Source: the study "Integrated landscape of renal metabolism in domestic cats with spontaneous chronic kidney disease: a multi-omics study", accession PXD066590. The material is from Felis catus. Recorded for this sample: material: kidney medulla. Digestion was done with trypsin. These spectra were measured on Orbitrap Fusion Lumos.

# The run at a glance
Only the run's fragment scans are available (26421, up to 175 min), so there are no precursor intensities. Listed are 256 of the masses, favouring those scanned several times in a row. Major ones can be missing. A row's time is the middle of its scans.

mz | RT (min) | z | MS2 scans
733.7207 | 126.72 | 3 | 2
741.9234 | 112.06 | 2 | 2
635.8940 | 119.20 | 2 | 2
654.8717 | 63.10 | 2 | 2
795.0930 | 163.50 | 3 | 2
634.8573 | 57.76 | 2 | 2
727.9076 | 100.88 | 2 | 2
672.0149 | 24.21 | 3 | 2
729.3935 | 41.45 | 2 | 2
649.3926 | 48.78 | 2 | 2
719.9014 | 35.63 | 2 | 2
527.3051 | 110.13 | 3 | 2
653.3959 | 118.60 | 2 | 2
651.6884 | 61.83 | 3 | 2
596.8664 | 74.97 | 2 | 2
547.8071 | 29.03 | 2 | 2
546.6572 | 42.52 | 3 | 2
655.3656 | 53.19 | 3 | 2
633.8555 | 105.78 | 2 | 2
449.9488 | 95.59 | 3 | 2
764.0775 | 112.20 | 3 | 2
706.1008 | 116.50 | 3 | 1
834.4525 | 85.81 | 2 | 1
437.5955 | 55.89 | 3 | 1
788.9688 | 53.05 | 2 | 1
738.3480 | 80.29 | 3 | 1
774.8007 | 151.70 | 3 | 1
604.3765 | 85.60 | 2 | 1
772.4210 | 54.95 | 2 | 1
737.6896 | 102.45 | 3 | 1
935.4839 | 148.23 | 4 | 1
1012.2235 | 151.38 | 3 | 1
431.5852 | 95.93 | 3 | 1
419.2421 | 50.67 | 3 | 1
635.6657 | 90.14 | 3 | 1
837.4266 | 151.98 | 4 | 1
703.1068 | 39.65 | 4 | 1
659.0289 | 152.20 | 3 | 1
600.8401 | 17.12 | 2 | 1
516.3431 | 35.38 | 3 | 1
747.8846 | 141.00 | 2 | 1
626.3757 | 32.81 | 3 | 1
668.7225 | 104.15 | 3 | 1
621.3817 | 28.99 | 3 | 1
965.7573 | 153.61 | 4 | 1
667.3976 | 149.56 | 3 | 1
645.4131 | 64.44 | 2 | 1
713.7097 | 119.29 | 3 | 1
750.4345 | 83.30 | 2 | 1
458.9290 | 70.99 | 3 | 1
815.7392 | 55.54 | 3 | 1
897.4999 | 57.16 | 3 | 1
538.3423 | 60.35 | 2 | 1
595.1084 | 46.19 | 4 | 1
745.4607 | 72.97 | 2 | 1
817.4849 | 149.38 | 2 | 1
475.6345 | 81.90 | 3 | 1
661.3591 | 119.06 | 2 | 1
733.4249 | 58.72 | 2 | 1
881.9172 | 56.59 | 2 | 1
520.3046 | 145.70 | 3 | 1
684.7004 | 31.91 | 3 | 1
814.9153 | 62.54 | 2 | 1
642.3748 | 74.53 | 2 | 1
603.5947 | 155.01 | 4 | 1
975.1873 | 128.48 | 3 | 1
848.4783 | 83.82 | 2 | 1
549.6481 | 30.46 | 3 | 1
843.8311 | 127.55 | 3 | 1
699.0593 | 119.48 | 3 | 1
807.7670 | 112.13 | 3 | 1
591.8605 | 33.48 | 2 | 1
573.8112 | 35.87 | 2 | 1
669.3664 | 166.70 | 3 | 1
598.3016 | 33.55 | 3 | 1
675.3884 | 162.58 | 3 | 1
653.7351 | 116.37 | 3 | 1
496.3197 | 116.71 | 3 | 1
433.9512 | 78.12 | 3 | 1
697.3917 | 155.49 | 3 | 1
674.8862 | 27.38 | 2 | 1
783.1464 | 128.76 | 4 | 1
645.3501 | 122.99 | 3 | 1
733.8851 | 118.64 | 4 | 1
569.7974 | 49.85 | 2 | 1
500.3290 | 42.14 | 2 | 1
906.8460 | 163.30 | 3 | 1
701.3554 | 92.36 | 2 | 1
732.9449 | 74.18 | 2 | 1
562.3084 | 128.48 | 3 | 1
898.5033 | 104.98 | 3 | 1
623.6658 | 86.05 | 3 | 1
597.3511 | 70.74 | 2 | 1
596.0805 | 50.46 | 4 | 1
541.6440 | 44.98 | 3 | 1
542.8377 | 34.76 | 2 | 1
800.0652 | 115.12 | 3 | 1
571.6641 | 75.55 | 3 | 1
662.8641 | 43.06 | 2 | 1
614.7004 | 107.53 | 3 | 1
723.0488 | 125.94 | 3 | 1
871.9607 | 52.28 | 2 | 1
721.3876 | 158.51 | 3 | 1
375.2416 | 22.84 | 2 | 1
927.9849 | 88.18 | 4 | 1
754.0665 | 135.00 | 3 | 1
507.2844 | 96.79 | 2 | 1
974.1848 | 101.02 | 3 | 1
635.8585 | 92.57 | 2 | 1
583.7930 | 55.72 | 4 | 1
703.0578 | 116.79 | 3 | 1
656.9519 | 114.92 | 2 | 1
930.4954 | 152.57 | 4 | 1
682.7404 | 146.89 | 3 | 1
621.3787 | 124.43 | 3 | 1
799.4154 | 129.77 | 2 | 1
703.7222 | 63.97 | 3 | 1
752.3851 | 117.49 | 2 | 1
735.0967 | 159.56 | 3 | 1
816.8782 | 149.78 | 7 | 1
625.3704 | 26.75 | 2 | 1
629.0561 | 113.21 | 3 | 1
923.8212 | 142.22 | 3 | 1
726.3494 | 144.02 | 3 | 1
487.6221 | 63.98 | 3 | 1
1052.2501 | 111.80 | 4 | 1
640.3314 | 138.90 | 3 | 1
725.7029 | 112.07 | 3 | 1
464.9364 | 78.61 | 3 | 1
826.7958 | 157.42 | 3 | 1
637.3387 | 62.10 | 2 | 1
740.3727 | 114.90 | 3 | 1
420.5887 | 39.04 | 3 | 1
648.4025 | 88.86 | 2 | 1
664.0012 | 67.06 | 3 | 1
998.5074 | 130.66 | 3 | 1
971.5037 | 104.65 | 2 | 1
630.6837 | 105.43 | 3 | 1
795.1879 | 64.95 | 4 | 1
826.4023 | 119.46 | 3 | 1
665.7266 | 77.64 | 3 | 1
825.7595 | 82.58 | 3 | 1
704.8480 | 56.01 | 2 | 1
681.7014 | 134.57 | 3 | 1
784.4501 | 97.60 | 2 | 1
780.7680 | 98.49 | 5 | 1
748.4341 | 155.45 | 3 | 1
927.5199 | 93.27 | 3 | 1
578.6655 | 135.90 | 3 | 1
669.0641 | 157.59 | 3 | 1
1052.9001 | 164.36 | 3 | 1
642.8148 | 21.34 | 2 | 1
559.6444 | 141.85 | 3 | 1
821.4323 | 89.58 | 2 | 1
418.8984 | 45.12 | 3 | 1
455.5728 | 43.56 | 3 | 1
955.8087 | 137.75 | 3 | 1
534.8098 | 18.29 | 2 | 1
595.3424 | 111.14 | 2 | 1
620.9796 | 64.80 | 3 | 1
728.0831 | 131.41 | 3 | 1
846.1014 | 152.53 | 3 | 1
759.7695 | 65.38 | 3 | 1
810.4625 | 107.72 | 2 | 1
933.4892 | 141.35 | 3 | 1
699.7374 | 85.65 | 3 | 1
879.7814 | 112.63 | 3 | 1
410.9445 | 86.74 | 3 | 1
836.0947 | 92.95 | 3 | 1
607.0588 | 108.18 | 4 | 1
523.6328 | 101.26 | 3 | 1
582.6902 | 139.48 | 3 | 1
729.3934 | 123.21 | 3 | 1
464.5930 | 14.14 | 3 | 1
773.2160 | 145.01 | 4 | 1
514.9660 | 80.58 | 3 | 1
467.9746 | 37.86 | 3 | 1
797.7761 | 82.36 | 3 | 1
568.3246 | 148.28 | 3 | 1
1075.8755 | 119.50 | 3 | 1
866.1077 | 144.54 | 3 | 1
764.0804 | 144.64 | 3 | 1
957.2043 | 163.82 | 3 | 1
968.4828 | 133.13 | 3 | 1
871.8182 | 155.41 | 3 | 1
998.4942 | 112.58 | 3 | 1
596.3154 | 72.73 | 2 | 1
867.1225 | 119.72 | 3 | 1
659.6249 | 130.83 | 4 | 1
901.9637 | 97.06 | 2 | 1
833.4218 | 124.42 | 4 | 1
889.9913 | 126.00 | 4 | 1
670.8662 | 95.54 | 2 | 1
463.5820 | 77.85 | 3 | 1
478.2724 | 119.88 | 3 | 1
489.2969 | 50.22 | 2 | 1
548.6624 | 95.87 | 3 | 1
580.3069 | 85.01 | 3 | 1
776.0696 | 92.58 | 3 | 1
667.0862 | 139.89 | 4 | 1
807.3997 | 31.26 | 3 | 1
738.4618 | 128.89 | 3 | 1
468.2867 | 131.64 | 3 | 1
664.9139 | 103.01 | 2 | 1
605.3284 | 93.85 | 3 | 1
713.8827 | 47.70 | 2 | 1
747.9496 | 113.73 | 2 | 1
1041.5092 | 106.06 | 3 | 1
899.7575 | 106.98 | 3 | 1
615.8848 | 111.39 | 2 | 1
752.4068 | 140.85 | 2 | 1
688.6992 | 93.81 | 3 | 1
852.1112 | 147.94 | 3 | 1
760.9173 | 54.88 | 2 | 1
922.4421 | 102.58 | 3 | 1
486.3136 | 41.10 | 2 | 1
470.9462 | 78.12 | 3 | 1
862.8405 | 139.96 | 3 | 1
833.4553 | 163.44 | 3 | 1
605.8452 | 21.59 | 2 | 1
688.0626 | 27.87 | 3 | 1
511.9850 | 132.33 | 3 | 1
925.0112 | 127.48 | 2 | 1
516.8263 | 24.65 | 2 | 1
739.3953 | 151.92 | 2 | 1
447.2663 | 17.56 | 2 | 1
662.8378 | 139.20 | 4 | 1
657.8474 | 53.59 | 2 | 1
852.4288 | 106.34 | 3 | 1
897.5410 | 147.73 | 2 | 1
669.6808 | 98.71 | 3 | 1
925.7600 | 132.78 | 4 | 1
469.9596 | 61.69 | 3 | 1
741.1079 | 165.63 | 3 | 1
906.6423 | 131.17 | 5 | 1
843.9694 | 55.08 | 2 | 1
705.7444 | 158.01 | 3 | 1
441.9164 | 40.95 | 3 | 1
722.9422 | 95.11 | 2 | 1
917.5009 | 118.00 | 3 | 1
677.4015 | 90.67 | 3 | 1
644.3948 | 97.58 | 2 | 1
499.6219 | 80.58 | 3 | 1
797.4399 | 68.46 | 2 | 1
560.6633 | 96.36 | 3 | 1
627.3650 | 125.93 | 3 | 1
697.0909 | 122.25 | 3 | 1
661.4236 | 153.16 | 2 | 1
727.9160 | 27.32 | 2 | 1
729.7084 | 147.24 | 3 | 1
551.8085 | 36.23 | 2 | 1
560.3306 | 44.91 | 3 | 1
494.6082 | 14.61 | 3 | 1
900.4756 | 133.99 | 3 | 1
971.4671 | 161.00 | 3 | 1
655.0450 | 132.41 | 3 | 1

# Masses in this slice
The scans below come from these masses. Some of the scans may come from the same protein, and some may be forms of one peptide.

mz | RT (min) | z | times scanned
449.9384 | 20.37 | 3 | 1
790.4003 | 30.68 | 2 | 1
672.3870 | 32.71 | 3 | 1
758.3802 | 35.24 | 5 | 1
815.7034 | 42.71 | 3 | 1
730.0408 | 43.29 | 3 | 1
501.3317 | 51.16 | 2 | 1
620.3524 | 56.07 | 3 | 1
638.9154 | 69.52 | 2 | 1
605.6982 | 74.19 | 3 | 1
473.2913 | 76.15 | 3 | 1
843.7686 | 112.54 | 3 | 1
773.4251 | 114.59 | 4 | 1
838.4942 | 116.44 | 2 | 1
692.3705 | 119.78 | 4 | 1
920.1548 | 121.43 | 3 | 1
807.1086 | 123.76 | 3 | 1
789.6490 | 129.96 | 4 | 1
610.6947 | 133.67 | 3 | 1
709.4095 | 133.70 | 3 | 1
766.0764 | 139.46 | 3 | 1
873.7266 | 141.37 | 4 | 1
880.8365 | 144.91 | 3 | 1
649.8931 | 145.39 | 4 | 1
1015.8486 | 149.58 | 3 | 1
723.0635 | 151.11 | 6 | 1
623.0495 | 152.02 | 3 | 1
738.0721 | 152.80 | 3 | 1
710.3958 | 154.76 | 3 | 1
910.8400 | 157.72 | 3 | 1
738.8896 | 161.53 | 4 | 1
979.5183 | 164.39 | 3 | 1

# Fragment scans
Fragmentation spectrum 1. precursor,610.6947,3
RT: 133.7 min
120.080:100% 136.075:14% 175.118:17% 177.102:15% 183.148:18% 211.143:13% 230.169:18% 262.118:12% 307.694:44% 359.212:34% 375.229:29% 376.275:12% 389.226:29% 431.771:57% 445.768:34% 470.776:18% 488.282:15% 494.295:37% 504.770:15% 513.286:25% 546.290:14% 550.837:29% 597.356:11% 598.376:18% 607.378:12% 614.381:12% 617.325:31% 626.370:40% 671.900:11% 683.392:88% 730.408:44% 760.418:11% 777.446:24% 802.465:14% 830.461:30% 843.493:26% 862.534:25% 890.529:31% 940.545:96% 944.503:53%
Suggested sequence: (+229.16)-RVEYIPLLEEALR
Confidence in the match: 0.99
Other candidates: n/a
From: Acyl-CoA synthetase short-chain family member 3, mitochondrial (ACSS3, A0ABI7XHX6)
Assignments:
136.075 imm. Y
175.118 y1
183.148 int. IP-CO
211.143 int. IP
230.169 tag ion
307.694 b3^2
389.226 b4^2
445.768 b5^2
470.776 y8^2
488.282 y4
494.295 b6^2
550.837 b7^2
597.356 b3-NH3
598.376 b8-H2O^2
607.378 b8^2
614.381 b3
617.325 y5
671.900 b9^2
730.408 y6
760.418 b4-NH3
777.446 b4
843.493 y7
862.534 a5
890.529 b5
940.545 y8

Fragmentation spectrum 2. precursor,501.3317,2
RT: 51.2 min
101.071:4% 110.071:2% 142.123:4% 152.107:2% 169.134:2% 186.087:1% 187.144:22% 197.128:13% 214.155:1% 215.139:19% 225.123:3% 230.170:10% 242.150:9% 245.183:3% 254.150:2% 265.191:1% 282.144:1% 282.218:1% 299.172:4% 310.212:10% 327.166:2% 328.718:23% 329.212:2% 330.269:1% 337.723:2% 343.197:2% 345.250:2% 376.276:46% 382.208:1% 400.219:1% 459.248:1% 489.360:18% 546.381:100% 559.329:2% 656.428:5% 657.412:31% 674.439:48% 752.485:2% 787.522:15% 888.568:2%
Suggested sequence: LTIQGLK(+229.16)
Confidence in the match: 0.98
Other candidates: n/a
From: Aconitate hydratase, mitochondrial (ACO2, A0ABI8ADN6)
Assignments:
101.071 imm. Q
186.087 int. QG
187.144 a2
197.128 b2-H2O
214.155 int. IQ-CO
215.139 b2
230.170 tag ion
242.150 int. IQ
299.172 int. IQG
310.212 b3-H2O
329.212 y4-NH3^2
337.723 y4^2
343.197 int. TIQ
376.276 y1
400.219 int. TIQG
489.360 y2
546.381 y3
656.428 y4-H2O
657.412 y4-NH3
674.439 y4
787.522 y5
888.568 y6

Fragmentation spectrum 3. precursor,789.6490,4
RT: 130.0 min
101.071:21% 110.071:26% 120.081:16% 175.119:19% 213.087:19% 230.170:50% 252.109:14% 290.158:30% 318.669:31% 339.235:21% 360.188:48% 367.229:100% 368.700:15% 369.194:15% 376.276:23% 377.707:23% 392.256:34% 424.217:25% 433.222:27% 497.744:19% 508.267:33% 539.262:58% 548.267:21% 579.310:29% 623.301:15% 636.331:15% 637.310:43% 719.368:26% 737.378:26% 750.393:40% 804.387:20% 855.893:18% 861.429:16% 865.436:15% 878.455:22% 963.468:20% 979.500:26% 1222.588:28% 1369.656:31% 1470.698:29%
Suggested sequence: (+229.16)-HPN(+0.98)GTQETILLNHTFNETQIEWFR
Confidence in the match: 0.98
Other candidates: n/a
From: Aconitate hydratase, mitochondrial (ACO2, A0ABI8ADN6)
Assignments:
101.071 imm. Q
110.071 imm. H
120.081 imm. F
175.119 y1
213.087 int. PN(+0.98)
230.170 tag ion
252.109 int. NH
290.158 b3^2
318.669 b4^2
339.235 a1
360.188 b5-H2O^2
367.229 b1
369.194 b5^2
424.217 b6-H2O^2
433.222 b6^2
497.744 b7^2
508.267 y3
539.262 b8-H2O^2
548.267 b8^2
579.310 b3
636.331 b4
637.310 y4
719.368 b5-H2O
737.378 b5
750.393 y5
804.387 y12^2
861.429 y6-NH3
865.436 b6
878.455 y6
979.500 y7
1222.588 y9
1369.656 y10
1470.698 y11

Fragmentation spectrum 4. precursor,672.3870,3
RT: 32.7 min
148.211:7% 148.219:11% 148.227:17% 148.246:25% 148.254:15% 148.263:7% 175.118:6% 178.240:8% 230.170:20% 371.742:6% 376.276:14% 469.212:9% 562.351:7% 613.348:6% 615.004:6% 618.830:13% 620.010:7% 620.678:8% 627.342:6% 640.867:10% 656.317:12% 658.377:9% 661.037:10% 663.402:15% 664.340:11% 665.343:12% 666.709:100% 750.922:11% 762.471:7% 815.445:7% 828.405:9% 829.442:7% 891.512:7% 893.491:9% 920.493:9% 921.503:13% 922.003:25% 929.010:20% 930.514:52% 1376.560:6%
Suggested sequence: (+229.16)-RELRPNEEVTWK(+229.16)
Confidence in the match: 0.99
Other candidates: n/a
From: NADH dehydrogenase [ubiquinone] 1 beta subcomplex subunit 1 (NDUFB1, A0ABI7XXX3)
Assignments:
230.170 tag ion
376.276 y1
562.351 y2
618.830 b8-NH3^2
627.342 b8^2
663.402 y3
666.709 precursor-NH3^3
750.922 y10^2
762.471 y4
815.445 y11^2
891.512 y5

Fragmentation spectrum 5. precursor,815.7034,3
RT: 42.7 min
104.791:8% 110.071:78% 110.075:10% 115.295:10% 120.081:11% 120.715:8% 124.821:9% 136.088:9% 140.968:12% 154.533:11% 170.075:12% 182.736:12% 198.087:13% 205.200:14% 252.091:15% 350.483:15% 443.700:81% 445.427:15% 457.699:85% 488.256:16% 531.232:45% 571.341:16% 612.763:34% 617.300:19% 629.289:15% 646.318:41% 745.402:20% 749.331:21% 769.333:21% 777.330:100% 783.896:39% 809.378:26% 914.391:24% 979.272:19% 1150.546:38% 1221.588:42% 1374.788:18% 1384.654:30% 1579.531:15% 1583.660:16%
Suggested sequence: (+229.16)-EEEC(+57.02)HFYAGGQVYPGETSR
Confidence in the match: 0.99
Other candidates: n/a
From: thioredoxin-dependent peroxiredoxin (PRDX4, A0ABI7W0Z5)
Assignments:
110.071 imm. H
120.081 imm. F
457.699 b5^2
488.256 b2
531.232 b6^2
612.763 b7^2
617.300 b3
629.289 y6-NH3
646.318 y6
749.331 a4
769.333 b11^2
777.330 b4
809.378 y7
914.391 b5
1150.546 y11
1221.588 y12
1384.654 y13

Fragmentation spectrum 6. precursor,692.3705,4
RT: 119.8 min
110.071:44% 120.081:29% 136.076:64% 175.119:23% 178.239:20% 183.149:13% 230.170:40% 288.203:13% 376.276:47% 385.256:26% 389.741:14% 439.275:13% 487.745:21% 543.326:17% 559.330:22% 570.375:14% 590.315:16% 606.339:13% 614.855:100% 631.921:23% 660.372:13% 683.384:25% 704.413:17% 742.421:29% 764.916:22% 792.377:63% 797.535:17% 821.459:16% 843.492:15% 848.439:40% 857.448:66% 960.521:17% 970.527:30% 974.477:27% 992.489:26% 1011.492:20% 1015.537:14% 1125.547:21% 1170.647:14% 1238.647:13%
Suggested sequence: (+229.16)-GTWYSLAMAASDISLLDAQSAPLR
Confidence in the match: 0.90
Other candidates: (+229.16)-TLDTMGYNLYHPLGSELTSIRR, 0.05
Different peptides fit this precursor.
From: Beta-lactoglobulin (LGB, P02754, Bos taurus), a common contaminant
Assignments, assuming the first:
136.076 imm. Y
175.119 y1
230.170 tag ion
288.203 y2
385.256 y3
543.326 y5
742.421 y7
857.448 y8
970.527 y9
1015.537 y20^2
1170.647 y11

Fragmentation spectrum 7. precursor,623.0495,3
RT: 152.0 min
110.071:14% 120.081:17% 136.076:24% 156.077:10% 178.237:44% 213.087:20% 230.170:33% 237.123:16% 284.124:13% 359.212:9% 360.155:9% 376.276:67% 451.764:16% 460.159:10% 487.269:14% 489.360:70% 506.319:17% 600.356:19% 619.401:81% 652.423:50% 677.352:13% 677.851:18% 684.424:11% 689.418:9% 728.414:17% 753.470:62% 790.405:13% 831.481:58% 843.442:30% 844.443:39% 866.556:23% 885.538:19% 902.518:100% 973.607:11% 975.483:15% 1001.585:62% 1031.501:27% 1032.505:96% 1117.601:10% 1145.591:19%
Suggested sequence: (+229.16)-YLLPDAVITYIK(+229.16)
Confidence in the match: 0.99
Other candidates: n/a
From: Nicotinamide-nucleotide adenylyltransferase (NMNAT3, A0ABI7XRB7)
Assignments:
136.076 imm. Y
213.087 int. PD
230.170 tag ion
284.124 int. PDA
376.276 y1
489.360 y2
506.319 b2
619.401 b3
652.423 y3
753.470 y4
831.481 b5
866.556 y5
902.518 b6
1001.585 b7

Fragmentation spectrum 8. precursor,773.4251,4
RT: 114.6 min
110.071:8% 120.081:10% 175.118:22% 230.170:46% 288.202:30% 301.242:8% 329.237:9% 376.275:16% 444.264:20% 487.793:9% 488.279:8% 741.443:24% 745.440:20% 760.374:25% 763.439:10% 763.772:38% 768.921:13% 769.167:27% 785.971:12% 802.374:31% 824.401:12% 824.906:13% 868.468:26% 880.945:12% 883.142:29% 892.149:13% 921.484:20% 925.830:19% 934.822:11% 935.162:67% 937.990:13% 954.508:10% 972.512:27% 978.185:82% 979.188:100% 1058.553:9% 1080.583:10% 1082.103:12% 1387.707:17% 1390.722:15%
Suggested sequence: (+229.16)-VDNEDMNK(+229.16)DQILLEK(+229.16)EAELR with an M+1 precursor
Confidence in the match: 0.99
Other candidates: n/a
From: Septin (SEPTIN2, A0ABI7XG04)
Assignments:
175.118 y1
230.170 tag ion
288.202 y2
301.242 a1
329.237 b1
444.264 b2
487.793 y6^2
488.279 y4
760.374 b9^2
763.439 y15^3
763.772 y15^3 iso1
768.921 precursor-NH3^4
769.167 precursor-NH3^4 iso1
785.971 y11^2
802.374 b5
824.401 b10^2
824.906 b10^2 iso1
880.945 b11^2
934.822 b18^3
935.162 b18^3 iso1
1058.553 b14^2

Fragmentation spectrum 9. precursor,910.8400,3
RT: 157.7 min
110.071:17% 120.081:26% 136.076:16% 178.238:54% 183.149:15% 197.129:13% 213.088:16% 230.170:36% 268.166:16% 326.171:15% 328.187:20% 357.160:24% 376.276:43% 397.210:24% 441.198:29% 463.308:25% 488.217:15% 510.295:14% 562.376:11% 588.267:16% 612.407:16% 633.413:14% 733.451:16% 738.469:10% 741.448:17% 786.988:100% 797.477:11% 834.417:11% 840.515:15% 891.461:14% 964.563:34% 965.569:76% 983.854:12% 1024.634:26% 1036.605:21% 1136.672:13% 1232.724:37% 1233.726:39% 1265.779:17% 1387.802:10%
Suggested sequence: (+42.01)-ATLC(+57.02)LTVNAGDPPLGALLAVEHVK(+229.16)
Confidence in the match: 0.90
Other candidates: n/a
From: Glutamate--tRNA ligase (EPRS1, A0ABI7W2Q3)
Assignments:
110.071 imm. H
230.170 tag ion
268.166 int. PLG
328.187 b3
376.276 y1
488.217 b4
612.407 y3
738.469 y12^2
741.448 y4
786.988 y13^2
840.515 y5
1024.634 y7
1265.779 y10

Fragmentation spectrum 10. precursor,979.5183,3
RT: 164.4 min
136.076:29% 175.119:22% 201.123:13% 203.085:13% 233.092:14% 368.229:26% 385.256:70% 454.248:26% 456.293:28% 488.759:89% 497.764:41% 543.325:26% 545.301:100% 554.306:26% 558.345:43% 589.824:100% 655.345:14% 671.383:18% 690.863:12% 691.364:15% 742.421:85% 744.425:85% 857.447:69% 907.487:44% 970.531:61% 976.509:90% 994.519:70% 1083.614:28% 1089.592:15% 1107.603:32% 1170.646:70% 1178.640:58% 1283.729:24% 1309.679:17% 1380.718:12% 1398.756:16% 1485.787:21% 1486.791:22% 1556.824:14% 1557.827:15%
Compared with scan 6, this peptide measures about 170.08 Da heavier. The peaks in common include scan 6's y1, y3, y5, y7, y8, y9 and y11.
Suggested sequence: (+229.16)-VAGTWYSLAMAASDISLLDAQSAPLR
Confidence in the match: 0.99
Other candidates: n/a
From: Beta-lactoglobulin (LGB, P02754, Bos taurus), a common contaminant
Assignments:
136.076 imm. Y
175.119 y1
201.123 int. SL
203.085 int. AM
368.229 y3-NH3
385.256 y3
456.293 y4
543.325 y5
558.345 b4
671.383 y6
691.364 y13-NH3^2
742.421 y7
744.425 b5
857.447 y8
907.487 b6
970.531 y9
976.509 b7-H2O
994.519 b7
1083.614 y10
1089.592 b8-H2O
1107.603 b8
1170.646 y11
1178.640 b9
1283.729 y12
1309.679 b10
1380.718 b11
1398.756 y13
1485.787 y14
1486.791 y14 iso1
1556.824 y15
1557.827 y15 iso1

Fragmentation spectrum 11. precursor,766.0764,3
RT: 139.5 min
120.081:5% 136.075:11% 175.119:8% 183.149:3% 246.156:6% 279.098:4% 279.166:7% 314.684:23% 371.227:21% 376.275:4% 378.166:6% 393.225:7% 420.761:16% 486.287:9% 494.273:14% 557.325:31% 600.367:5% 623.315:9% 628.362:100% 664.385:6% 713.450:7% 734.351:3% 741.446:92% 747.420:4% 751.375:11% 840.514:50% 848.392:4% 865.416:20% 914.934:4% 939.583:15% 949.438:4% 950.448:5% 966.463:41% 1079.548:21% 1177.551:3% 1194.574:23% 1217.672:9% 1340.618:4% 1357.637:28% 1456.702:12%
Suggested sequence: no reliable match

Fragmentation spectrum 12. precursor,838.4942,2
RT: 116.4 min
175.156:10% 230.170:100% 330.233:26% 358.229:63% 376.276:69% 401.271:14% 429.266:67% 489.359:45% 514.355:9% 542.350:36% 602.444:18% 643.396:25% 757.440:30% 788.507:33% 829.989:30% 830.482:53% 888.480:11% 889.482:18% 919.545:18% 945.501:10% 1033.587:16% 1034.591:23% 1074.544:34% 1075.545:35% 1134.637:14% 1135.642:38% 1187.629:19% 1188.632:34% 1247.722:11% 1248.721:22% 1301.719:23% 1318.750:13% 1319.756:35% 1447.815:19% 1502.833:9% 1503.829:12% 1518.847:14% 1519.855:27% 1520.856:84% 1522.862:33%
Suggested sequence: (+229.16)-QALTNMGEILK(+229.16)
Confidence in the match: 0.99
Other candidates: n/a
From: 2-iminobutanoate/2-iminopropanoate deaminase (A0ABI7YKF6)
Assignments:
230.170 tag ion
330.233 a1
358.229 b1
376.276 y1
401.271 a2
429.266 b2
489.359 y2
514.355 a3
542.350 b3
602.444 y3
643.396 b4
757.440 b5
788.507 y5
888.480 b6
919.545 y6
945.501 b7
1033.587 y7
1074.544 b8
1075.545 b8 iso1
1134.637 y8
1187.629 b9
1247.722 y9
1318.750 y10

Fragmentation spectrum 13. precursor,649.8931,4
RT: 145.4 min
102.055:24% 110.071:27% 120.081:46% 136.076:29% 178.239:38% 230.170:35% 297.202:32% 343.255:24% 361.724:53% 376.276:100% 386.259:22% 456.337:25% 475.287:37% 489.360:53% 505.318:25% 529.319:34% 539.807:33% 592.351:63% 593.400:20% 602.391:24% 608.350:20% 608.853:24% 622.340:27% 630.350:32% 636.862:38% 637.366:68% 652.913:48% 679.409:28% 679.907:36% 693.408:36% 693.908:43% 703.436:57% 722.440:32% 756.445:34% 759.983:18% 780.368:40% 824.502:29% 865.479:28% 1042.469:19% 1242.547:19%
Suggested sequence: (+229.16)-LLHEVQELTTEVEK(+229.16)IK(+229.16)
Confidence in the match: 0.99
Other candidates: n/a
From: Dynactin subunit 2 (DCTN2, A0ABI7YXV2)
Assignments:
102.055 imm. E
110.071 imm. H
230.170 tag ion
297.202 b3^2
343.255 b1
361.724 b4^2
376.276 y1
456.337 b2
475.287 b6^2
489.360 y2
539.807 b7^2
593.400 b3
602.391 y6^2
652.913 y7^2
703.436 y8^2
722.440 b4
759.983 y9^2
824.502 y10^2

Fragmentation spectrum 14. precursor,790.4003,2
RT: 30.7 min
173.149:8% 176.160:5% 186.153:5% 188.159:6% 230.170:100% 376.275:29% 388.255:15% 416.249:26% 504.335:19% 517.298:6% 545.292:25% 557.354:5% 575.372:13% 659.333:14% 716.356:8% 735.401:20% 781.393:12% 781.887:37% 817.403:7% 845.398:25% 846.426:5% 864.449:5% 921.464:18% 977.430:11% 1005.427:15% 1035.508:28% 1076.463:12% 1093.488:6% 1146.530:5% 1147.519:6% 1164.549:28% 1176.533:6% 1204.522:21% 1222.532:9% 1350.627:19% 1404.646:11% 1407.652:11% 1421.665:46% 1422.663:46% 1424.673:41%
Suggested sequence: (+229.16)-WENGEC(+57.02)AQK(+229.16)
Confidence in the match: 0.99
Other candidates: n/a
From: Beta-lactoglobulin (LGB, P02754, Bos taurus), a common contaminant
Assignments:
230.170 tag ion
376.275 y1
388.255 a1
416.249 b1
504.335 y2
517.298 a2
545.292 b2
575.372 y3
659.333 b3
716.356 b4
735.401 y4
781.393 precursor-H2O^2
781.887 precursor-NH3^2
817.403 a5
845.398 b5
846.426 y5-H2O
864.449 y5
921.464 y6
977.430 a6
1005.427 b6
1035.508 y7
1076.463 b7
1146.530 y8-H2O
1147.519 y8-NH3
1164.549 y8
1176.533 a8
1204.522 b8

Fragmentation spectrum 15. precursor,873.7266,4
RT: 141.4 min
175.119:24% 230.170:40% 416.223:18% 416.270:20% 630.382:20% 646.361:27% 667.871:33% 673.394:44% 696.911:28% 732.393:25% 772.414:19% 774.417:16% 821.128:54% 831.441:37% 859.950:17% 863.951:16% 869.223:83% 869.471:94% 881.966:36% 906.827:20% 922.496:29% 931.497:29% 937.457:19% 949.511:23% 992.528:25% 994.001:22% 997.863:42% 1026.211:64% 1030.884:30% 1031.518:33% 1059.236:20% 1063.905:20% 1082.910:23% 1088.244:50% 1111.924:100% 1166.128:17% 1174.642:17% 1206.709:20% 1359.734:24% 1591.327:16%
Suggested sequence: (+229.16)-SVTEQGAELSNEERNLLSVAYK(+229.16)NVVGAR
Confidence in the match: 0.99
Other candidates: n/a
From: 14-3-3 domain-containing protein (YWHAZ, A0ABI7YZZ8)
Assignments:
175.119 y1
230.170 tag ion
416.270 b2
630.382 y15^3
646.361 b4
673.394 y16^3
696.911 y11^2
774.417 b5
821.128 y20^3
831.441 b6
869.223 precursor-H2O^4
869.471 precursor-NH3^4
906.827 y23^3
937.457 b15^2
949.511 y24^3
992.528 y25^3
994.001 b16^2
997.863 b23^3
1026.211 y26^3
1030.884 b24^3
1031.518 b8
1059.236 y27^3
1063.905 b25^3
1082.910 b26^3
1166.128 y19-NH3^2
1174.642 y19^2
1206.709 y9
1359.734 y23^2

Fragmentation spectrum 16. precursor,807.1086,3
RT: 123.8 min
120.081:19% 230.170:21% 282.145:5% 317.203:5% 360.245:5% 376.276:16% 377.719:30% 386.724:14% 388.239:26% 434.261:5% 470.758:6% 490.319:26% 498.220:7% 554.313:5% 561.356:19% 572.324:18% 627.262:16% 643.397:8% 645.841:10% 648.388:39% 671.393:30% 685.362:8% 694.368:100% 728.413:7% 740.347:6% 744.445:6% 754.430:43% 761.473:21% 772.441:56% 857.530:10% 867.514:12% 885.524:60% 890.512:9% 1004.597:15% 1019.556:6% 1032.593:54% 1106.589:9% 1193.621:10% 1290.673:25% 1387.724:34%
Suggested sequence: (+229.16)-SAPSVTLFPPSSEELSANK(+229.16)
Confidence in the match: 0.99
Other candidates: n/a
From: Ig lambda variable (A0A291NHC3)
Assignments:
120.081 imm. F
230.170 tag ion
282.145 int. PPS
317.203 b1
360.245 a2
376.276 y1
388.239 b2
490.319 y2
498.220 int. PPSSE
554.313 b4-H2O
561.356 y3
572.324 b4
627.262 int. PPSSEE
643.397 a5
645.841 y10^2
648.388 y4
671.393 b5
685.362 y11-H2O^2
694.368 y11^2
744.445 y5-NH3
754.430 b6-H2O
761.473 y5
772.441 b6
857.530 a7
867.514 b7-H2O
885.524 b7
890.512 y6
1004.597 a8
1019.556 y7
1032.593 b8
1106.589 y8
1193.621 y9
1290.673 y10
1387.724 y11

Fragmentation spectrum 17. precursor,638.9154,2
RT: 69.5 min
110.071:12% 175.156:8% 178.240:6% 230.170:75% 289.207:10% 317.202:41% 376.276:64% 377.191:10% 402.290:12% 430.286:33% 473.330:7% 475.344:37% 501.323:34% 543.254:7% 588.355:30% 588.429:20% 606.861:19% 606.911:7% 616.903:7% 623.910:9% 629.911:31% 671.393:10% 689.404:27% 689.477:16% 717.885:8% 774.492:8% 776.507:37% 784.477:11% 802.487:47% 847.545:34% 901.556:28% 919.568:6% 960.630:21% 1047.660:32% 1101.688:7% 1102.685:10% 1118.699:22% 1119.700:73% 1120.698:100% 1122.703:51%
Suggested sequence: (+229.16)-SLASTLVK(+229.16)
Confidence in the match: 0.99
Other candidates: n/a
From: Ig kappa chain (A0A291NH05)
Assignments:
230.170 tag ion
289.207 a1
317.202 b1
376.276 y1
402.290 a2
430.286 b2
473.330 a3
475.344 y2
501.323 b3
588.355 b4
588.429 y3
629.911 precursor-H2O^2
671.393 b5-H2O
689.404 b5
689.477 y4
774.492 a6
776.507 y5
784.477 b6-H2O
802.487 b6
847.545 y6
901.556 b7
960.630 y7

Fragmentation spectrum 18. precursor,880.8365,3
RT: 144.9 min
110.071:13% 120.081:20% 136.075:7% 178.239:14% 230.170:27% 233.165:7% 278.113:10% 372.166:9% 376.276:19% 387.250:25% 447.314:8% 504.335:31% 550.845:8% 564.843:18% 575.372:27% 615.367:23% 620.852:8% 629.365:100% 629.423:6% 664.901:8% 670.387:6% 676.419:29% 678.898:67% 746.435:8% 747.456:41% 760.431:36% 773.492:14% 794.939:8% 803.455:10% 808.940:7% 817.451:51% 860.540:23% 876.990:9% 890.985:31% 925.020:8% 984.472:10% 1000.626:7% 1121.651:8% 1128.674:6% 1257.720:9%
Suggested sequence: (+229.16)-AK(+229.16)DINQEVYNFLATAGAK(+229.16)
Confidence in the match: 0.99
Other candidates: n/a
From: Aconitate hydratase, mitochondrial (ACO2, A0ABI8ADN6)
Assignments:
120.081 imm. F
136.075 imm. Y
230.170 tag ion
278.113 int. YN
376.276 y1
387.250 b3^2
447.314 y2
504.335 y3
564.843 b6^2
575.372 y4
620.852 b7-NH3^2
629.365 b7^2
670.387 b8-NH3^2
676.419 y5
678.898 b8^2
747.456 y6
760.431 b9^2
773.492 b3
808.940 b10-NH3^2
817.451 b10^2
860.540 y7
890.985 b11^2
1000.626 b5
1121.651 y9
1128.674 b6
1257.720 b7

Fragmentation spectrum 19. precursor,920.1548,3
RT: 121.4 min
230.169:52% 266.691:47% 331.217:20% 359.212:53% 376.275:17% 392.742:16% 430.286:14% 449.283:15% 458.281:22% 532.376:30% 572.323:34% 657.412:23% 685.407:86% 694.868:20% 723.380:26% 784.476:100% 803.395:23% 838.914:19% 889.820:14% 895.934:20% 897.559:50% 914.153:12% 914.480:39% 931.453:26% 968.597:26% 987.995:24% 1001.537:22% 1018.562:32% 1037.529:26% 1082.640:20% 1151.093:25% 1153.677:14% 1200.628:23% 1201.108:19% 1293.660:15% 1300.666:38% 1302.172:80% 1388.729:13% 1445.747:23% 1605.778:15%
Suggested sequence: (+229.16)-EVGGIVLANAC(+57.02)GPC(+57.02)IGQWDRK(+229.16)
Confidence in the match: 0.99
Other candidates: n/a
From: Aconitate hydratase, mitochondrial (ACO2, A0ABI8ADN6)
Assignments:
230.169 tag ion
266.691 y2^2
331.217 a1
359.212 b1
376.275 y1
430.286 a2
458.281 b2
532.376 y2
572.323 b4
657.412 a5
685.407 b5
694.868 y9^2
723.380 y10^2
784.476 b6
803.395 y11^2
838.914 y12^2
895.934 y13^2
897.559 b7
914.153 precursor-H2O^3
914.480 precursor-NH3^3
931.453 y14^2
968.597 b8
987.995 y15^2
1001.537 y6-NH3
1018.562 y6
1037.529 y16^2
1082.640 b9
1151.093 y19^2
1153.677 b10
1200.628 y20^2
1388.729 y9
1445.747 y10
1605.778 y11

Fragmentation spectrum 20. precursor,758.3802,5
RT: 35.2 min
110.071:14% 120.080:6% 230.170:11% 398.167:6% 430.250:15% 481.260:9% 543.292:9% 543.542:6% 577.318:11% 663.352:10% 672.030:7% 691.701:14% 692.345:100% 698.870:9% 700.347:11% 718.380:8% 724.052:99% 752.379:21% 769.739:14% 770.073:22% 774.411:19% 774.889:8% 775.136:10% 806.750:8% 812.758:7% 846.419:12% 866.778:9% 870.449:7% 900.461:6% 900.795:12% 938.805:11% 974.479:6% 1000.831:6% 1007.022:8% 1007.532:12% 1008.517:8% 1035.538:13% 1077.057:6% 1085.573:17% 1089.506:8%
Suggested sequence: (+229.16)-AEFDPGQDTYQHPPK(+229.16)DSSGQRVDVSPTSQR
Confidence in the match: 0.90
Other candidates: n/a
From: Aconitate hydratase, mitochondrial (ACO2, A0ABI8ADN6)
Assignments:
110.071 imm. H
120.080 imm. F
230.170 tag ion
398.167 int. DPGQ
430.250 b2
577.318 b3
691.701 y17^3
692.345 b4
700.347 y13-NH3^2
724.052 y18^3
752.379 y14^2
769.739 y19^3
770.073 y19^3 iso1
774.411 y7
846.419 b6
866.778 y21^3
900.461 y22^3
900.795 y22^3 iso1
938.805 y23^3
974.479 b7
1089.506 b8

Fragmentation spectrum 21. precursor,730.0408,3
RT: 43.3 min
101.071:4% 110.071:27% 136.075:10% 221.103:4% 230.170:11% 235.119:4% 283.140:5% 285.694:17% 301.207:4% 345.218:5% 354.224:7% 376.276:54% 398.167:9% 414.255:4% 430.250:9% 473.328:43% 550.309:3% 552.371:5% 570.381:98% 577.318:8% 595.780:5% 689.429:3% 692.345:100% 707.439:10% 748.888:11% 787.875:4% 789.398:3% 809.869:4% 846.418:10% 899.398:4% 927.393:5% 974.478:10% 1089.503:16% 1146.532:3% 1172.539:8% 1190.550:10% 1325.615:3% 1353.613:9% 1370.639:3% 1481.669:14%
Compared with scan 20, this peptide measures about 1599.76 Da lighter. The peaks in common include scan 20's b2, b3, b4, b6, b7 and b8.
Suggested sequence: (+229.16)-AEFDPGQDTYQHPPK(+229.16)
Confidence in the match: 0.99
Other candidates: n/a
From: Aconitate hydratase, mitochondrial (ACO2, A0ABI8ADN6)
Assignments:
101.071 imm. Q
110.071 imm. H
136.075 imm. Y
230.170 tag ion
235.119 int. HP
283.140 int. PGQ
285.694 y3^2
301.207 b1
354.224 y4^2
376.276 y1
398.167 int. DPGQ
430.250 b2
473.328 y2
550.309 y7^2
552.371 y3-H2O
570.381 y3
577.318 b3
689.429 y4-H2O
692.345 b4
707.439 y4
748.888 y11^2
789.398 b5
809.869 b12^2
846.418 b6
974.478 b7
1089.503 b8
1172.539 b9-H2O
1190.550 b9
1325.615 a10
1353.613 b10
1481.669 b11

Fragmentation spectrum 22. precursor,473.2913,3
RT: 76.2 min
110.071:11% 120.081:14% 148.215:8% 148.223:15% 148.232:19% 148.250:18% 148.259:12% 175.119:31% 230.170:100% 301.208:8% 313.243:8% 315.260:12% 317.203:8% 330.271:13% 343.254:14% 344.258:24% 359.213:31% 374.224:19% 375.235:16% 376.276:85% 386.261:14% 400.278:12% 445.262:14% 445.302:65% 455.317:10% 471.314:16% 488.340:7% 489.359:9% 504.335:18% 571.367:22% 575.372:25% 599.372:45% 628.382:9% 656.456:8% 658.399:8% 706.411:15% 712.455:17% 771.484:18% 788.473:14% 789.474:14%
Suggested sequence: (+229.16)-AVAQLMAQK(+229.16)
Confidence in the match: 0.99
Other candidates: n/a
From: 3-ketoacyl-[acyl-carrier-protein] reductase beta subunit (CBR4, A0ABI7WR61)
Assignments:
230.170 tag ion
301.208 b1
376.276 y1
400.278 b2
471.314 b3
504.335 y2
575.372 y3
599.372 b4
706.411 y4
712.455 b5

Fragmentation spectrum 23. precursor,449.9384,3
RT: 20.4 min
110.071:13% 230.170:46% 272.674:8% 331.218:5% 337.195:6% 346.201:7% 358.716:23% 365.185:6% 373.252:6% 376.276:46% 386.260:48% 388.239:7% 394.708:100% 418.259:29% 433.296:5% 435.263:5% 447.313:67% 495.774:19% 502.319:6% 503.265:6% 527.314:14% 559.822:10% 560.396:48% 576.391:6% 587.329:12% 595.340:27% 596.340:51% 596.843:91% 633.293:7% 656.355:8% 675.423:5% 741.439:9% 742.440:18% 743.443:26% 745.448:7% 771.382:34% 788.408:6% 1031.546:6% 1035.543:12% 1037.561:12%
Suggested sequence: (+229.16)-TGREDIAK(+229.16)
Confidence in the match: 0.99
Other candidates: n/a
From: Aconitate hydratase, mitochondrial (ACO2, A0ABI8ADN6)
Assignments:
230.170 tag ion
272.674 b3^2
331.218 b1
337.195 b4^2
376.276 y1
388.239 b2
394.708 b5^2
447.313 y2
527.314 b3-NH3
560.396 y3
656.355 b4-NH3
675.423 y4
771.382 b5-NH3
788.408 b5

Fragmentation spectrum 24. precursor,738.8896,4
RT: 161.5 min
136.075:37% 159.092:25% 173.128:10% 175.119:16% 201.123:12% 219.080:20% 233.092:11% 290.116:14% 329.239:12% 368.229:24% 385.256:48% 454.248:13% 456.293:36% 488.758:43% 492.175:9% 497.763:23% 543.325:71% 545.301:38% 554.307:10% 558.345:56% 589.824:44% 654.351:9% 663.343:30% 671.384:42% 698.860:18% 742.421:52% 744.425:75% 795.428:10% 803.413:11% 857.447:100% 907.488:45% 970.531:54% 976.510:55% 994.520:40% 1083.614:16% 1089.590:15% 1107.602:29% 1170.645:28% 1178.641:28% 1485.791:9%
Against scan 10, this peptide measures about 16.00 Da heavier. The peaks in common include scan 10's y5, y6, y7, y8, y9, y10, y11 and y14.
Suggested sequence: (+229.16)-VAGTWYSLAM(+15.99)AASDISLLDAQSAPLR
Confidence in the match: 0.99
Other candidates: n/a
From: Beta-lactoglobulin (LGB, P02754, Bos taurus), a common contaminant
Assignments:
136.075 imm. Y
159.092 imm. W
173.128 int. SL-CO
175.119 y1
201.123 int. SL
219.080 int. AM(+15.99)
290.116 int. AM(+15.99)A
329.239 b1
368.229 y3-NH3
385.256 y3
456.293 y4
543.325 y5
558.345 b4
654.351 y6-NH3
671.384 y6
742.421 y7
744.425 b5
857.447 y8
907.488 b6
970.531 y9
976.510 b7-H2O
994.520 b7
1083.614 y10
1089.590 b8-H2O
1107.602 b8
1170.645 y11
1178.641 b9
1485.791 y14

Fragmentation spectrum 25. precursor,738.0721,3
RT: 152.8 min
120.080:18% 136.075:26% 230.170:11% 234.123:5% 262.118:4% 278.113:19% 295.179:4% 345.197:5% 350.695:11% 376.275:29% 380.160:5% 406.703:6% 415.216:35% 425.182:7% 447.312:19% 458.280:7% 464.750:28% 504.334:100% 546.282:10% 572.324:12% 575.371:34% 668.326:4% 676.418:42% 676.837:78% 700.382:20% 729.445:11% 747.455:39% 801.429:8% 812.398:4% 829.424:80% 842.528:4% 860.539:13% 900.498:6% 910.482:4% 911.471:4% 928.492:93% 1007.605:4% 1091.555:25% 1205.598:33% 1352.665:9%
Against scan 18, the neutral mass is about 428.29 Da lighter. Recurring here: scan 18's y1, y2, y3, y4, y5, y6 and y7. Moved by the same mass: scan 18's b3 to 345.197 (b1 here), b5 to 572.324 (b3 here), b6 to 700.382 (b4 here), b7 to 829.424 (b5 here).
Suggested sequence: (+229.16)-DINQEVYNFLATAGAK(+229.16)
Confidence in the match: 0.99
Other candidates: n/a
From: Aconitate hydratase, mitochondrial (ACO2, A0ABI8ADN6)
Assignments:
120.080 imm. F
136.075 imm. Y
230.170 tag ion
234.123 int. NF-CO
262.118 int. NF
278.113 int. YN
345.197 b1
376.275 y1
425.182 int. YNF
447.312 y2
458.280 b2
504.334 y3
572.324 b3
575.371 y4
676.418 y5
700.382 b4
729.445 y6-H2O
747.455 y6
801.429 a5
812.398 b5-NH3
829.424 b5
842.528 y7-H2O
860.539 y7
900.498 a6
910.482 b6-H2O
911.471 b6-NH3
928.492 b6
1007.605 y8
1091.555 b7
1205.598 b8
1352.665 b9

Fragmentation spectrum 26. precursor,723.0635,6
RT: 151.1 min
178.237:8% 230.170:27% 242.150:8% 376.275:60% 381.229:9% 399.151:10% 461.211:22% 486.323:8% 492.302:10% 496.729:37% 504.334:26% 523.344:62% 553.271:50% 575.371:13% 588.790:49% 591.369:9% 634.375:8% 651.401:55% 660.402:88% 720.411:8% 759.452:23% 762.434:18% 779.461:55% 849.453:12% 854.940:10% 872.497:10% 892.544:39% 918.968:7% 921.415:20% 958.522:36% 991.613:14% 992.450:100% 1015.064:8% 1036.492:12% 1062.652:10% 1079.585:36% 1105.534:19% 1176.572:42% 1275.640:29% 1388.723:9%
Relative to scan 14, the neutral mass is about 2753.55 Da heavier. Recurring here: scan 14's y1, y2 and y3.
Suggested sequence: (+229.16)-VYVEELK(+229.16)PTPEGDLEILLQK(+229.16)WEN(+0.98)GEC(+57.02)AQK(+229.16)
Confidence in the match: 0.90
Other candidates: n/a
From: Beta-lactoglobulin (LGB, P02754, Bos taurus), a common contaminant
Assignments:
230.170 tag ion
376.275 y1
399.151 int. PEGD
486.323 y2-H2O
492.302 b2
504.334 y2
575.371 y3
591.369 b3
651.401 b7-H2O^2
660.402 b7^2
720.411 b4
759.452 b9^2
849.453 b5
854.940 y10^2
872.497 b11^2
918.968 y11^2
958.522 b13^2
1015.064 b14^2
1036.492 y7
1079.585 b15^2

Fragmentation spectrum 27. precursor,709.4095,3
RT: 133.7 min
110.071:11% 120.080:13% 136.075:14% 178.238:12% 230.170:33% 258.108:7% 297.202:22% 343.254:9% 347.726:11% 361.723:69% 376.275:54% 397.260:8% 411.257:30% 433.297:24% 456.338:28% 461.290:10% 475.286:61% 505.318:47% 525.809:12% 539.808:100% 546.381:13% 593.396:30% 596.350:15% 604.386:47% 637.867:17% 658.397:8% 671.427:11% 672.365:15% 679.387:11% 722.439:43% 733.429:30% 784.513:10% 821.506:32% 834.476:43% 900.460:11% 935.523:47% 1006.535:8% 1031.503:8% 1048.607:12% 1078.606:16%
Against scan 13, the neutral mass is about 470.34 Da lighter. Shared peaks include scan 13's b2, b3, b3^2, b4, b4^2, b6^2, b7^2 and y1.
Suggested sequence: (+229.16)-LLHEVQELTTEVEK(+229.16)
Confidence in the match: 0.99
Other candidates: n/a
From: Dynactin subunit 2 (DCTN2, A0ABI7YXV2)
Assignments:
110.071 imm. H
230.170 tag ion
258.108 int. QE
297.202 b3^2
343.254 b1
361.723 b4^2
376.275 y1
411.257 b5^2
456.338 b2
475.286 b6^2
505.318 y2
539.808 b7^2
593.396 b3
596.350 b8^2
604.386 y3
637.867 b9-H2O^2
722.439 b4
733.429 y4
821.506 b5
834.476 y5
935.523 y6
1048.607 y7
1078.606 b7

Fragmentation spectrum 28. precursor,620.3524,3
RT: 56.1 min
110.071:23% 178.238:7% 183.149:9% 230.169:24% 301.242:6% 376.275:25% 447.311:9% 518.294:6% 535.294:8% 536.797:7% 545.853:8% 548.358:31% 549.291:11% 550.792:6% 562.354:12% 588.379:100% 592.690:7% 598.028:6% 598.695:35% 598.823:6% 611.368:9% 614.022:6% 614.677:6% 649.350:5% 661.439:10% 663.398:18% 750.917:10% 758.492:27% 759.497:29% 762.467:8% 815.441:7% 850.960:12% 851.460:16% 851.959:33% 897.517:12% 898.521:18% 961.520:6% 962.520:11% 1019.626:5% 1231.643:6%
Compared with scan 4, this peptide measures about 156.10 Da lighter. Recurring here: that scan's y1, y2, y3, y4 and y10^2. Moved by the same mass, divided by the ion's charge: that scan's b8^2 to 549.291 (b7^2 here).
Suggested sequence: (+229.16)-ELRPNEEVTWK(+229.16)
Confidence in the match: 0.99
Other candidates: n/a
From: NADH dehydrogenase [ubiquinone] 1 beta subcomplex subunit 1 (NDUFB1, A0ABI7XXX3)
Assignments:
230.169 tag ion
376.275 y1
549.291 b7^2
562.354 y2
598.823 b8^2
611.368 b3-NH3
614.677 precursor-NH3^3
649.350 b9^2
663.398 y3
750.917 y10^2
762.467 y4
1231.643 y8
Looks chimeric with: (+229.16)-VIM(+15.99)VTGDHPITAK(+229.16), 3+, precursor 619.36. Ions: y2 447.311, y3 548.358, y4 661.439, y5 758.492, b7 961.520

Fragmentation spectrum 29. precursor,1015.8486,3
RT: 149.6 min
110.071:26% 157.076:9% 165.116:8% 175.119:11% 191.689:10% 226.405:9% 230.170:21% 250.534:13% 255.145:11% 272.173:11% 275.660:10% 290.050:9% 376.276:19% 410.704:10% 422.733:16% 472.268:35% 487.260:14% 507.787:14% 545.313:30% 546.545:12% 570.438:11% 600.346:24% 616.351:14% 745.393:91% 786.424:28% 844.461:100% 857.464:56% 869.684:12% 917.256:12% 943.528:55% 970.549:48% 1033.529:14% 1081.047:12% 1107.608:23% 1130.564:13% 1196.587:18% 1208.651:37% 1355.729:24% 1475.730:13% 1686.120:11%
Suggested sequence: (+229.16)-SIDAEVVAC(+57.02)SVDSQFTHLAWINTPR
Confidence in the match: 0.99
Other candidates: n/a
From: thioredoxin-dependent peroxiredoxin (PRDX4, A0ABI7W0Z5)
Assignments:
110.071 imm. H
175.119 y1
230.170 tag ion
255.145 y2-NH3
272.173 y2
487.260 y4
545.313 b3
600.346 y5
616.351 b4
745.393 b5
786.424 y6
844.461 b6
857.464 y7
943.528 b7
970.549 y8
1107.608 y9
1130.564 b19^2
1208.651 y10
1355.729 y11
1475.730 b12

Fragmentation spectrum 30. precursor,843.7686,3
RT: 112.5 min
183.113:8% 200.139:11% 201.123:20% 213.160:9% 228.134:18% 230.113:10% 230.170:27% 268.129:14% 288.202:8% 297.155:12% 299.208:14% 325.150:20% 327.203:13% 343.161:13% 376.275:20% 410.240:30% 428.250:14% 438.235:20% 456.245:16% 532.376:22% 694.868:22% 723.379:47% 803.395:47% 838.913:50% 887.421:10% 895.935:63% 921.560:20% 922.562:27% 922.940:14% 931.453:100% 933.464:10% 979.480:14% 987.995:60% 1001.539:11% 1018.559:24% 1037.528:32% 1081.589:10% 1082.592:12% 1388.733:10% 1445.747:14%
Relative to scan 19, this peptide measures about 229.16 Da lighter. Recurring here: scan 19's y10, y10^2, y11^2, y12^2, y13^2, y14^2, y15^2 and y16^2. Shifted by that mass: that scan's b4 to 343.161, b5 to 456.245.
Suggested sequence: EVGGIVLANAC(+57.02)GPC(+57.02)IGQWDRK(+229.16)
Confidence in the match: 0.99
Other candidates: n/a
From: Aconitate hydratase, mitochondrial (ACO2, A0ABI8ADN6)
Assignments:
201.123 a2
213.160 int. IV
228.134 int. GGI
230.170 tag ion
268.129 b3-H2O
325.150 b4-H2O
327.203 int. VGGI
343.161 b4
376.275 y1
428.250 a5
438.235 b5-H2O
456.245 b5
532.376 y2
694.868 y9^2
723.379 y10^2
803.395 y11^2
838.913 y12^2
887.421 y13-NH3^2
895.935 y13^2
922.940 y14-NH3^2
931.453 y14^2
979.480 y15-NH3^2
987.995 y15^2
1001.539 y6-NH3
1018.559 y6
1037.528 y16^2
1388.733 y9
1445.747 y10

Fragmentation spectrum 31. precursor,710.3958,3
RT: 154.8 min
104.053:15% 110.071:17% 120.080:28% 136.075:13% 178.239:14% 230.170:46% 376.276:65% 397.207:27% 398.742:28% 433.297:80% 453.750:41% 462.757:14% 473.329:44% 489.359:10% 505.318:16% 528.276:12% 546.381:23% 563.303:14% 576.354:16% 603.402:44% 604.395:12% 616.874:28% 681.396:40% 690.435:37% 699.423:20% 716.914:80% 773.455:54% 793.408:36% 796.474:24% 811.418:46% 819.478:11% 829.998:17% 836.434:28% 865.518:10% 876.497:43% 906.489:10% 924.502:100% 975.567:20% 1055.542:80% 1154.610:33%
Suggested sequence: (+229.16)-GFEFTLMVVGESGLGK(+229.16)
Confidence in the match: 0.99
Other candidates: n/a
From: Septin (SEPTIN2, A0ABI7XG04)
Assignments:
104.053 imm. M
120.080 imm. F
230.170 tag ion
376.276 y1
433.297 y2
546.381 y3
563.303 b3
603.402 y4
690.435 y5
793.408 b5-H2O
811.418 b5
819.478 y6
876.497 y7
906.489 b6-H2O
924.502 b6
975.567 y8
1055.542 b7
1154.610 b8

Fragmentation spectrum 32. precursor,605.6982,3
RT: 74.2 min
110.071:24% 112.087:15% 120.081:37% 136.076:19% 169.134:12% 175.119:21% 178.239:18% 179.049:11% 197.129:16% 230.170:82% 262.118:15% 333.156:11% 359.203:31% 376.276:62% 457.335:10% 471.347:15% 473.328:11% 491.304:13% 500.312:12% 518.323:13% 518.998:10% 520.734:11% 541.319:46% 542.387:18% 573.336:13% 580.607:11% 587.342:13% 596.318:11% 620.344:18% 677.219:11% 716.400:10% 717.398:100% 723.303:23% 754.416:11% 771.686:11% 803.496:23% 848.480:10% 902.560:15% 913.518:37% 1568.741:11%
Suggested sequence: FNALK(+229.16)VPVPEDK(+229.16)
Confidence in the match: 0.99
Other candidates: n/a
From: ATP synthase peripheral stalk subunit d, mitochondrial (ATP5PD, A0ABI8AL43)
Assignments:
120.081 imm. F
169.134 int. VP-CO
197.129 int. VP
230.170 tag ion
262.118 b2
333.156 b3
359.203 y4^2
376.276 y1
457.335 int. K(+229.16)V
471.347 int. LK(+229.16)
491.304 y2
500.312 b7^2
542.387 int. ALK(+229.16)
620.344 y3
717.398 y4
803.496 b5
902.560 b6
913.518 y6

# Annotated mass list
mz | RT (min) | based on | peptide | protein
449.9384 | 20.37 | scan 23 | (+229.16)-TGREDIAK(+229.16) | ACO2
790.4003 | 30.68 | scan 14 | (+229.16)-WENGEC(+57.02)AQK(+229.16) | LGB of Bos taurus, a contaminant
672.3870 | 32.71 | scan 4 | (+229.16)-RELRPNEEVTWK(+229.16) | NDUFB1
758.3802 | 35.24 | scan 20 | (+229.16)-AEFDPGQDTYQHPPK(+229.16)DSSGQRVDVSPTSQR | ACO2
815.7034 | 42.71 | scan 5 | (+229.16)-EEEC(+57.02)HFYAGGQVYPGETSR | PRDX4
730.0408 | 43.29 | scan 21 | (+229.16)-AEFDPGQDTYQHPPK(+229.16) | ACO2
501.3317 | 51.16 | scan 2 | LTIQGLK(+229.16) | ACO2
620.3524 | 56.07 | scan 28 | (+229.16)-ELRPNEEVTWK(+229.16) | NDUFB1
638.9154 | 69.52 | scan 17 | (+229.16)-SLASTLVK(+229.16) | Ig kappa chain (A0A291NH05)
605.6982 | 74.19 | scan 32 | FNALK(+229.16)VPVPEDK(+229.16) | ATP5PD
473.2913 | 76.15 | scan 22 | (+229.16)-AVAQLMAQK(+229.16) | CBR4
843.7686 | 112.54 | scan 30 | EVGGIVLANAC(+57.02)GPC(+57.02)IGQWDRK(+229.16) | ACO2
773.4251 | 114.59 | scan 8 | (+229.16)-VDNEDMNK(+229.16)DQILLEK(+229.16)EAELR with an M+1 precursor | SEPTIN2
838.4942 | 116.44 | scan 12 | (+229.16)-QALTNMGEILK(+229.16) | 2-iminobutanoate/2-iminopropanoate deaminase (A0ABI7YKF6)
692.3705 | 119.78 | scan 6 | (+229.16)-GTWYSLAMAASDISLLDAQSAPLR | LGB of Bos taurus, a contaminant
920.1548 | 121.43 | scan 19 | (+229.16)-EVGGIVLANAC(+57.02)GPC(+57.02)IGQWDRK(+229.16) | ACO2
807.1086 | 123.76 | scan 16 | (+229.16)-SAPSVTLFPPSSEELSANK(+229.16) | Ig lambda variable (A0A291NHC3)
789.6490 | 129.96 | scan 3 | (+229.16)-HPN(+0.98)GTQETILLNHTFNETQIEWFR | ACO2
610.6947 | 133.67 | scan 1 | (+229.16)-RVEYIPLLEEALR | ACSS3
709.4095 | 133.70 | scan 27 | (+229.16)-LLHEVQELTTEVEK(+229.16) | DCTN2
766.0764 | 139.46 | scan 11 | unassigned | -
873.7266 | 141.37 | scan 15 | (+229.16)-SVTEQGAELSNEERNLLSVAYK(+229.16)NVVGAR | YWHAZ
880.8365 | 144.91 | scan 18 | (+229.16)-AK(+229.16)DINQEVYNFLATAGAK(+229.16) | ACO2
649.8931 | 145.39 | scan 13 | (+229.16)-LLHEVQELTTEVEK(+229.16)IK(+229.16) | DCTN2
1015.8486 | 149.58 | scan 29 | (+229.16)-SIDAEVVAC(+57.02)SVDSQFTHLAWINTPR | PRDX4
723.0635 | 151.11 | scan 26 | (+229.16)-VYVEELK(+229.16)PTPEGDLEILLQK(+229.16)WEN(+0.98)GEC(+57.02)AQK(+229.16) | LGB of Bos taurus, a contaminant
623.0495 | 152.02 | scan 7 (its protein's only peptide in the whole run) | (+229.16)-YLLPDAVITYIK(+229.16) | NMNAT3 (rests on one peptide)
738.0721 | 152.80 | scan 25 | (+229.16)-DINQEVYNFLATAGAK(+229.16) | ACO2
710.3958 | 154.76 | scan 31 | (+229.16)-GFEFTLMVVGESGLGK(+229.16) | SEPTIN2
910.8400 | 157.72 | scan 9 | (+42.01)-ATLC(+57.02)LTVNAGDPPLGALLAVEHVK(+229.16) | EPRS1
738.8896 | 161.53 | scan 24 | (+229.16)-VAGTWYSLAM(+15.99)AASDISLLDAQSAPLR | LGB of Bos taurus, a contaminant
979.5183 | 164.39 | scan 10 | (+229.16)-VAGTWYSLAMAASDISLLDAQSAPLR | LGB of Bos taurus, a contaminant

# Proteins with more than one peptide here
- Scans 2, 3, 18, 19, 20, 21, 23, 25 and 30: 8 peptides of Aconitate hydratase, mitochondrial (ACO2, A0ABI8ADN6). These scans cover residues 150-167, 317-324, 445-465, 542-571, 731-737 and 751-774 of its 788 residues.
- Scans 4 and 28: 2 peptides of NADH dehydrogenase [ubiquinone] 1 beta subcomplex subunit 1 (NDUFB1, A0ABI7XXX3). These scans cover residues 101-112 of its 112 residues.
- Scans 5 and 29: 2 peptides of thioredoxin-dependent peroxiredoxin (PRDX4, A0ABI7W0Z5). These scans cover residues 83-101 and 175-199 of its 306 residues.
- Scans 6, 10, 14, 24 and 26: 4 peptides of Beta-lactoglobulin (LGB, P02754, Bos taurus), a common contaminant. These scans cover residues 31-85 of its 178 residues.
- Scans 8 and 31: 2 peptides of Septin (SEPTIN2, A0ABI7XG04). These scans cover residues 78-93 and 354-373 of its 404 residues.
- Scans 13 and 27: 2 peptides of Dynactin subunit 2 (DCTN2, A0ABI7YXV2). These scans cover residues 108-123 of its 441 residues.